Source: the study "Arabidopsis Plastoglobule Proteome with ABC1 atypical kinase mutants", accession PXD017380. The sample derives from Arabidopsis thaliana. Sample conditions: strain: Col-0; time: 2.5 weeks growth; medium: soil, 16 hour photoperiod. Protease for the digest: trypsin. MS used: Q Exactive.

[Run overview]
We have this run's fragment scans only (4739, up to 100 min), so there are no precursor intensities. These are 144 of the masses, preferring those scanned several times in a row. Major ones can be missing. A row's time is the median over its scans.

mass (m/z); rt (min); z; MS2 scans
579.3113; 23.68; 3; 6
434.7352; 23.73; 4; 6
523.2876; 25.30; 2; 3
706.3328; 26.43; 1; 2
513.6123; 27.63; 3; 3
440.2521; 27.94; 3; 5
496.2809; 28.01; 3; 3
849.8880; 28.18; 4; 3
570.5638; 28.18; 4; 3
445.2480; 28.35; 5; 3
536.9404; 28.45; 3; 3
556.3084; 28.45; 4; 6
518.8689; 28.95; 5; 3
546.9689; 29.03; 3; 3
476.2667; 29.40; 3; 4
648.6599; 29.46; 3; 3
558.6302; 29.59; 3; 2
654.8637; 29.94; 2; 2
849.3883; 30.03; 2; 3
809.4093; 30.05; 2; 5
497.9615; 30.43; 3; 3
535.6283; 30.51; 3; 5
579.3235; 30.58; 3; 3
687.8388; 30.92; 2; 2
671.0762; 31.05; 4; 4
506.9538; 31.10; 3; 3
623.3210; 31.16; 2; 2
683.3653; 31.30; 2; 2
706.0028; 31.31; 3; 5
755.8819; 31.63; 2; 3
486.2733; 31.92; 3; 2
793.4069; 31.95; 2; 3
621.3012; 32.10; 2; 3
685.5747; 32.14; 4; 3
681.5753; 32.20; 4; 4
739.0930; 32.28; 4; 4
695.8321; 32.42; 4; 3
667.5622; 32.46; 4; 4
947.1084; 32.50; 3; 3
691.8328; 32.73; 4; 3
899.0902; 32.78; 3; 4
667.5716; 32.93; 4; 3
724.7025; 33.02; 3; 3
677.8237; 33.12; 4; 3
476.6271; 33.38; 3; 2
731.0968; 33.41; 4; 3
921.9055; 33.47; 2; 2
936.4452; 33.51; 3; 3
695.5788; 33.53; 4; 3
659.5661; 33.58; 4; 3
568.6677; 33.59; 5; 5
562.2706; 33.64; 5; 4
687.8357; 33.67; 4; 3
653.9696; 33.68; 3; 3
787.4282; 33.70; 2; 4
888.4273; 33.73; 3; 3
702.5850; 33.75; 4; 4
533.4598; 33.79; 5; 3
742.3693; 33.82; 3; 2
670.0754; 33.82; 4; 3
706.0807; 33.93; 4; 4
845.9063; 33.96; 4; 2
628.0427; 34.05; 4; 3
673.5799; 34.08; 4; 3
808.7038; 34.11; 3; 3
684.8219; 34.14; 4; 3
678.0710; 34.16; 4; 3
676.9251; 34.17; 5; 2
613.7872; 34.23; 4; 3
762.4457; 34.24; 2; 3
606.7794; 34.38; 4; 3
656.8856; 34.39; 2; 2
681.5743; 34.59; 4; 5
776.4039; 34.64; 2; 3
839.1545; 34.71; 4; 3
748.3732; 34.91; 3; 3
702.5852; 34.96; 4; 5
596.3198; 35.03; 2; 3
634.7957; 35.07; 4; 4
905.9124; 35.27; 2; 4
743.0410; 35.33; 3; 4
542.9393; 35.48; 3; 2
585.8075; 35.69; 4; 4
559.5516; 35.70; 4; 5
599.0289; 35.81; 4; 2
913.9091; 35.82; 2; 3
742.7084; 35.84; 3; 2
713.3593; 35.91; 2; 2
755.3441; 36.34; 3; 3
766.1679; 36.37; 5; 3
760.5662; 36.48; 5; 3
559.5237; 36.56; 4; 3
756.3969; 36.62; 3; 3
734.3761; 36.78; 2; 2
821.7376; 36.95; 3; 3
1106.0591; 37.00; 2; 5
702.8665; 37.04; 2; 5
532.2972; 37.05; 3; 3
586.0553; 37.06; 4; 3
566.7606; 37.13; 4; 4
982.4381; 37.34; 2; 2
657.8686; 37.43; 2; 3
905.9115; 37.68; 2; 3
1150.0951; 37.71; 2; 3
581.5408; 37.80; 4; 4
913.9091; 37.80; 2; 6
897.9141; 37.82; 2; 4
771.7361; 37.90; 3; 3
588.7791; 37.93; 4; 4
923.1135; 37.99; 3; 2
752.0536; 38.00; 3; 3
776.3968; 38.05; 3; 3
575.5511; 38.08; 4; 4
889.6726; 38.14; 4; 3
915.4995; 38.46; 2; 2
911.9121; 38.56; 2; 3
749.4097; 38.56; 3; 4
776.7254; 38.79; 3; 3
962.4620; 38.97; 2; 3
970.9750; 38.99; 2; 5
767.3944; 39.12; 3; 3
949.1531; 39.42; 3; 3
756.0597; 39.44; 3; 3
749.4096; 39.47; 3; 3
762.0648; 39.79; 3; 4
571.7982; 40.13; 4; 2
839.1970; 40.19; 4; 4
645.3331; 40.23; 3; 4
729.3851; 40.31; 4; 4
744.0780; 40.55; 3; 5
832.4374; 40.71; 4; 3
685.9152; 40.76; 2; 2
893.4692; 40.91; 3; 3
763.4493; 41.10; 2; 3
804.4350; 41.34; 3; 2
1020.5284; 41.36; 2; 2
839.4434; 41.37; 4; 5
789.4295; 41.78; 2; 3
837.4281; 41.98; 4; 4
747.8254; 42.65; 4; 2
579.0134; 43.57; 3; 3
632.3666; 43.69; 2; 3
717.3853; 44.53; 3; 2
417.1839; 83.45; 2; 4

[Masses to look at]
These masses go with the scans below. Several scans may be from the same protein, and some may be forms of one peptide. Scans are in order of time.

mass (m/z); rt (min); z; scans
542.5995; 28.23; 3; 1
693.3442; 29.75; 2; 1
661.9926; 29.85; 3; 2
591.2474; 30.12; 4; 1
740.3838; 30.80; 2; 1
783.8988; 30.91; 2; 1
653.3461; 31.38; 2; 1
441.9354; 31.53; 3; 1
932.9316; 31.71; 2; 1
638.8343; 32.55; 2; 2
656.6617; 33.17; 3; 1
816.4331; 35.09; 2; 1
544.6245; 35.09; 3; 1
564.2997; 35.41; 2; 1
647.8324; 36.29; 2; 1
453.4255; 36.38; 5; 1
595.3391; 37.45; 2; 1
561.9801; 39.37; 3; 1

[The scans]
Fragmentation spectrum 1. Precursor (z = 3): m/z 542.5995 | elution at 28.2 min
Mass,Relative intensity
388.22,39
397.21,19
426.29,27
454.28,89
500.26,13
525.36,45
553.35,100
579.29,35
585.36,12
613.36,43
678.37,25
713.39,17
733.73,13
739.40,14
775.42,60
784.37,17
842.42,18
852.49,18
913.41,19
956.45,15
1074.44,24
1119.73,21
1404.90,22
Sequence: RPSLVC(+57.02)ENC(+57.02)LYSK - high
Protein: Glutamate NMDA receptor subunit epsilon-1, putative (DUF3598) (BFA1, F4J1U2)
Peak assignments: y3+ at 397.21, b4+ at 454.28, b5+ at 553.35, b6+ at 713.39, y6+ at 784.37, b7+ at 842.42, y7+ at 913.41, b8+ at 956.45
Likely also present: KEEILPAAPVTTETK (3+, m/z 542.97): y5+ at 579.29, b5+ at 613.36, y6+ at 678.37, y7+ at 775.42, b8+ at 852.49

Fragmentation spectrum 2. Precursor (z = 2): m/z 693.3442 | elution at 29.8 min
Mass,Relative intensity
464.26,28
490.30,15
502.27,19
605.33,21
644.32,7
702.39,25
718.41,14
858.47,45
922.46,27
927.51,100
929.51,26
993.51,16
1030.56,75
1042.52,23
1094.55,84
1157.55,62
Sequence: YQTAGM(+15.99)LDTTLR - high
Protein: Glutamate NMDA receptor subunit epsilon-1, putative (DUF3598) (BFA1, F4J1U2)
Peak assignments: y4+ at 490.30, y5+ at 605.33, y6+ at 718.41, y8-CH4SO+ at 858.47, y8+ at 922.46, y9-CH4SO+ at 929.51, y9+ at 993.51, y10-CH4SO+ at 1030.56, y10+ at 1094.55
Likely also present: LIDDPQTVVNNR (2+, m/z 692.37): y4+ at 502.27, y6+ at 702.39, y8+ at 927.51, y10+ at 1157.55

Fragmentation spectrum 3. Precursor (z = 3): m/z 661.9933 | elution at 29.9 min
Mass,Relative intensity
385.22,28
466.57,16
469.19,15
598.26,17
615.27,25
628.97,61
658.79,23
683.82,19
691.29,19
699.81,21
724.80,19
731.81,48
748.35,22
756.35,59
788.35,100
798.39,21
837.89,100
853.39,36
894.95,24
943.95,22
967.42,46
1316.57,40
Sequence: VPLVLM(+15.99)NSFNTHDDTHK - fairly high
Protein: UTP--glucose-1-phosphate uridylyltransferase 2 (UGP2, Q9M9P3)
Peak assignments: y3+ at 385.22, y5+ at 615.27, y16+++ at 628.97, y12++ at 731.81, y13-CH4SO++ at 756.35, y13++ at 788.35, y14++ at 837.89, y7+ at 853.39, y8+ at 967.42

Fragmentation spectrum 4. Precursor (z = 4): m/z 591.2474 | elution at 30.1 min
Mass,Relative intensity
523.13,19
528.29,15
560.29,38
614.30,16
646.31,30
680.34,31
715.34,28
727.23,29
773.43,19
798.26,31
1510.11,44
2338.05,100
Sequence: DNGPDFGAASDGDGDRNM(+15.99)VLGNK + an aluminium ion in place of three protons (+23.958 Da) (site open) - low
Protein: Phosphoglucomutase, chloroplastic (PGMP, Q9SCY0), if the peptide is right
Peak assignments: b5+ at 523.13, y10-CH4SO++ at 528.29, y10++ at 560.29, y12++ at 646.31, b7+ at 727.23, b8+ at 798.26

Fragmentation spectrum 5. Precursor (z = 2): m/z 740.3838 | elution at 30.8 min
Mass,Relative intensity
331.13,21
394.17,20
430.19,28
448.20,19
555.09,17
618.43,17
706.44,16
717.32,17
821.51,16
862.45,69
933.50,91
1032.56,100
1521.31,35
Sequence: SSSSVVAGTDSIEIK - low
Protein: Phosphoglucomutase, chloroplastic (PGMP, Q9SCY0), if the peptide is right
Peak assignments: b4-H2O+ at 331.13, b5-H2O+ at 430.19, b5+ at 448.20, y8+ at 862.45, y9+ at 933.50, y10+ at 1032.56

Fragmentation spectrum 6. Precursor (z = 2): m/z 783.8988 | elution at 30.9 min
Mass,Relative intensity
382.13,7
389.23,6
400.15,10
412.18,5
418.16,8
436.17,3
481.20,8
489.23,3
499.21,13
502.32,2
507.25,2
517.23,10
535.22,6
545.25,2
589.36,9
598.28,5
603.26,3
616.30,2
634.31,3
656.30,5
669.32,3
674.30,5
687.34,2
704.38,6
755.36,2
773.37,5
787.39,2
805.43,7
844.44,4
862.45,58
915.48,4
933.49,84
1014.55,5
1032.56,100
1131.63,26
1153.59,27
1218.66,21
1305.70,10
Sequence: SSSSSVVAGTDSIEIK - high
Protein: Phosphoglucomutase, chloroplastic (PGMP, Q9SCY0)
Peak assignments: b5-H2O+ at 418.16, b5+ at 436.17, y4+ at 502.32, b6-H2O+ at 517.23, y5+ at 589.36, b7-H2O+ at 616.30, b7+ at 634.31, b8-H2O+ at 687.34, y6+ at 704.38, y7+ at 805.43, y8-H2O+ at 844.44, y8+ at 862.45, y9-H2O+ at 915.48, y9+ at 933.49, y10-H2O+ at 1014.55, y10+ at 1032.56, y11+ at 1131.63, y12+ at 1218.66, y13+ at 1305.70

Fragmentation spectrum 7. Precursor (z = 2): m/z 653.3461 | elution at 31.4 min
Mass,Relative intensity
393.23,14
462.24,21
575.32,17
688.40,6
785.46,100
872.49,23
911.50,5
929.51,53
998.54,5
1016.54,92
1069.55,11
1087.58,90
Sequence: AFASGSPIIGETR - high
Protein: Gamma-aminobutyrate transaminase POP2, mitochondrial (POP2, Q94CE5)
Peak assignments: y7++ at 393.23, y4+ at 462.24, y5+ at 575.32, y6+ at 688.40, y7+ at 785.46, y8+ at 872.49, y9-H2O+ at 911.50, y9+ at 929.51, y10-H2O+ at 998.54, y10+ at 1016.54, y11-H2O+ at 1069.55, y11+ at 1087.58

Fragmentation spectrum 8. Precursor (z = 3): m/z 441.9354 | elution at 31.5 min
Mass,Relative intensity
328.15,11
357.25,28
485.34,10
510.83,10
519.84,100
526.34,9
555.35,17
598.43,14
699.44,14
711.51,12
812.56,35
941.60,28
Sequence: VDAPETLLKPIK - high
Protein: Protease Do-like 8, chloroplastic (DEGP8, Q9LU10)
Peak assignments: internal PET at 328.15, y3+ at 357.25, y4+ at 485.34, y9-H2O++ at 510.83, y9++ at 519.84, y10++ at 555.35, y5+ at 598.43, y6+ at 711.51, y7+ at 812.56, y8+ at 941.60

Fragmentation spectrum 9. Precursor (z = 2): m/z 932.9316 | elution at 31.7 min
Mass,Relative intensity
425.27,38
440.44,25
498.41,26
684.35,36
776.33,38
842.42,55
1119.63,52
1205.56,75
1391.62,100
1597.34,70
Sequence: LSIC(+57.02)GEESFGTGSDHIR - fairly high
Protein: Phosphoglucomutase, chloroplastic (PGMP, Q9SCY0)
Peak assignments: y3+ at 425.27, y6+ at 684.35, y14++ at 776.33, y8+ at 842.42, y11+ at 1205.56, y13+ at 1391.62

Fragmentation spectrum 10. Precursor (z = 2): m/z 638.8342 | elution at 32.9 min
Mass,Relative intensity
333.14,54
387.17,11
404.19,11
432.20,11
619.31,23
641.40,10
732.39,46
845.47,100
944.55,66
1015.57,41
Sequence: M(+15.99)NAVLLSEDIR - high
Protein: UDP-glycosyltransferase 72B1 (UGT72B1, Q9M156)
Peak assignments: y5+ at 619.31, y6+ at 732.39, y7+ at 845.47, y8+ at 944.55

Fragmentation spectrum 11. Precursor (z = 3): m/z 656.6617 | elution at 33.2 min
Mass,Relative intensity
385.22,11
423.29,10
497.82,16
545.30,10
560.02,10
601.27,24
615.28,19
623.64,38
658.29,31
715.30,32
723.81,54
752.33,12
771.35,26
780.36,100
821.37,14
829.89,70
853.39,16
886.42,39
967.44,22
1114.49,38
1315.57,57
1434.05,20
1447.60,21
Relative to scan 3, this peptide measures about 15.99 Da lighter. Recurring here: scan 3's y3+, y5+, y7+ and y8+. Moved by the same mass, divided by the ion's charge: scan 3's y12++ to 723.81, y13++ to 780.36, y14++ to 829.89, y16+++ to 623.64.
Sequence: VPLVLMNSFNTHDDTHK - high
Protein: UTP--glucose-1-phosphate uridylyltransferase 2 (UGP2, Q9M9P3)
Peak assignments: y3+ at 385.22, y10++ at 601.27, y5+ at 615.28, y16+++ at 623.64, y11++ at 658.29, y12-NH3++ at 715.30, y12++ at 723.81, y6+ at 752.33, y13-H2O++ at 771.35, y13++ at 780.36, y14-NH3++ at 821.37, y14++ at 829.89, y7+ at 853.39, y15++ at 886.42, y8+ at 967.44, y9+ at 1114.49, y11+ at 1315.57

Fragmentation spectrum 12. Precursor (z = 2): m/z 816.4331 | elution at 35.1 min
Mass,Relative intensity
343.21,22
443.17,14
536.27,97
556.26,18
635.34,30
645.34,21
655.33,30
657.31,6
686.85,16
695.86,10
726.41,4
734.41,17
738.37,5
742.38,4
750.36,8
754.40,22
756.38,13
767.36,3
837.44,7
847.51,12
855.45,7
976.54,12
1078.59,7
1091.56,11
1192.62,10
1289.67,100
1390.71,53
Sequence: IQTPTDEIVVPYEK - high
Protein: UTP--glucose-1-phosphate uridylyltransferase 2 (UGP2, Q9M9P3)
Peak assignments: y4+ at 536.27, y5+ at 635.34, y11++ at 645.34, internal PTDEIV at 655.33, y12-H2O++ at 686.85, y12++ at 695.86, y6+ at 734.41, b7-H2O+ at 767.36, y7+ at 847.51, y8+ at 976.54, b10-H2O+ at 1078.59, y9+ at 1091.56, y10+ at 1192.62, y11+ at 1289.67, y12+ at 1390.71

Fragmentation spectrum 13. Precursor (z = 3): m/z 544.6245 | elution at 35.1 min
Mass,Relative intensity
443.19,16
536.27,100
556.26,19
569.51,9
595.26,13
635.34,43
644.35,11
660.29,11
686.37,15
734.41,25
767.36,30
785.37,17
The same neutral mass as scan 12, in a different charge state and at about the same time. The peaks in common include scan 12's y4+, y5+ and y6+.
Sequence: IQTPTDEIVVPYEK - fairly high
Protein: UTP--glucose-1-phosphate uridylyltransferase 2 (UGP2, Q9M9P3)
Peak assignments: y4+ at 536.27, y5+ at 635.34, y6+ at 734.41, b7-H2O+ at 767.36, b7+ at 785.37

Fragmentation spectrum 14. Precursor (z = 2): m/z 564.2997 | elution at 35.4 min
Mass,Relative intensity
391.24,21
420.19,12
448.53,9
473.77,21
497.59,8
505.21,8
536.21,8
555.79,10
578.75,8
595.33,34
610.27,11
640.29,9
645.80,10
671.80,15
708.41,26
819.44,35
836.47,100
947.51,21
Sequence: YQQIGFFPK - fairly high
Protein: Glutamate NMDA receptor subunit epsilon-1, putative (DUF3598) (BFA1, F4J1U2)
Peak assignments: b3+ at 420.19, precursor-NH3++ at 555.79, y5+ at 595.33, y6+ at 708.41, y7-NH3+ at 819.44, y7+ at 836.47, y8-NH3+ at 947.51

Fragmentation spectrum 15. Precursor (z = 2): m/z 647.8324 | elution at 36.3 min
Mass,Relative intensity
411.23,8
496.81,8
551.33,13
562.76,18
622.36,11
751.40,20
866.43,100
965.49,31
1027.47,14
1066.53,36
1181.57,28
Sequence: LDTVDEASGFLK - high
Protein: Protein disulfide isomerase-like 1-6 (PDIL1-6, Q66GQ3)
Peak assignments: b4-H2O+ at 411.23, y5+ at 551.33, y6+ at 622.36, y7+ at 751.40, y8+ at 866.43, y9+ at 965.49, y10+ at 1066.53, y11+ at 1181.57

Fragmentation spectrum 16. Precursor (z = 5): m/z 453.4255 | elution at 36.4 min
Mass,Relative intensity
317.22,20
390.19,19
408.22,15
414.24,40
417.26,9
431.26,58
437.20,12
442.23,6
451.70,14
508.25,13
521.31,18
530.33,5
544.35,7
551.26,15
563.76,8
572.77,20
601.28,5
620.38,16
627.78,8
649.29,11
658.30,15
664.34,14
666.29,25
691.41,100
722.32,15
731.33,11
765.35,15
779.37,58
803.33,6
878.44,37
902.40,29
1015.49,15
Sequence: unidentified

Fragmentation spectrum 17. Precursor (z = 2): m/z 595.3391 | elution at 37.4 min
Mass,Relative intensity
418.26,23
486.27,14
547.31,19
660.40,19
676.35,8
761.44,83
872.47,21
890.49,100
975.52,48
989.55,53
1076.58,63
Sequence: LSVETLEALSK - high
Protein: D-glycerate 3-kinase, chloroplastic (GLYK, Q944I4)
Peak assignments: y4+ at 418.26, y9-H2O++ at 486.27, y5+ at 547.31, y6+ at 660.40, y7+ at 761.44, y8-H2O+ at 872.47, y8+ at 890.49, y9+ at 989.55, y10+ at 1076.58

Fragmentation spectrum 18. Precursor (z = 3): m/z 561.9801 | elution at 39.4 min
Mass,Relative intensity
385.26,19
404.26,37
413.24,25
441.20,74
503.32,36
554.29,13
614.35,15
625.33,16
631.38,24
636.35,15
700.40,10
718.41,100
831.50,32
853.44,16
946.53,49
Sequence: VAEIPDIDLSQVGVTK - fairly high
Protein: Phosphoglucomutase, chloroplastic (PGMP, Q9SCY0)
Peak assignments: b4+ at 413.24, internal PDID at 441.20, y5+ at 503.32, internal PDIDL at 554.29, y6-NH3+ at 614.35, b6+ at 625.33, y6+ at 631.38, y12++ at 636.35, y7-H2O+ at 700.40, y7+ at 718.41, y8+ at 831.50, b8+ at 853.44, y9+ at 946.53

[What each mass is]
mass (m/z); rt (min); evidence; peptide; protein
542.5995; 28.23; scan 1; RPSLVC(+57.02)ENC(+57.02)LYSK; BFA1
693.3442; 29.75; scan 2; YQTAGM(+15.99)LDTTLR; BFA1
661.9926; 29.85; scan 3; VPLVLM(+15.99)NSFNTHDDTHK; UGP2
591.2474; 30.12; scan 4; DNGPDFGAASDGDGDRNM(+15.99)VLGNK + an aluminium ion in place of three protons (+23.958 Da) (site open) (only a guess); PGMP, if the peptide is right
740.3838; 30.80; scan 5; SSSSVVAGTDSIEIK (uncertain); PGMP, if the peptide is right
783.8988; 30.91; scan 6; SSSSSVVAGTDSIEIK; PGMP
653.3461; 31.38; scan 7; AFASGSPIIGETR; POP2
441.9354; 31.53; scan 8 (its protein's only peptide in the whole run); VDAPETLLKPIK; DEGP8 (rests on one peptide)
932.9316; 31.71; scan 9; LSIC(+57.02)GEESFGTGSDHIR; PGMP
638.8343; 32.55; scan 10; M(+15.99)NAVLLSEDIR; UGT72B1
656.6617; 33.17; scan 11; VPLVLMNSFNTHDDTHK; UGP2
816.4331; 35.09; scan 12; IQTPTDEIVVPYEK; UGP2
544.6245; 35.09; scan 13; IQTPTDEIVVPYEK; UGP2
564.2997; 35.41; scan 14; YQQIGFFPK; BFA1
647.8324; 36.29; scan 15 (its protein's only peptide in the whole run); LDTVDEASGFLK; PDIL1-6 (rests on one peptide)
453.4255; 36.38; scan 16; unknown; -
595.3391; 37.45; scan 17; LSVETLEALSK; GLYK
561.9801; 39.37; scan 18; VAEIPDIDLSQVGVTK; PGMP

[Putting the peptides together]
- Scans 1, 2 and 14: 3 peptides of Glutamate NMDA receptor subunit epsilon-1, putative (DUF3598) (BFA1, F4J1U2). These scans cover residues 148-156, 164-175 and 198-210 of its 396 residues.
- Scans 3, 11, 12 and 13: 2 peptides of UTP--glucose-1-phosphate uridylyltransferase 2 (UGP2, Q9M9P3). These scans cover residues 49-62 and 129-145 of its 469 residues.
- Scans 6, 9 and 18: 3 peptides of Phosphoglucomutase, chloroplastic (PGMP, Q9SCY0). These scans cover residues 55-70, 223-238 and 428-444 of its 623 residues. Scans 4 and 5 may belong here too.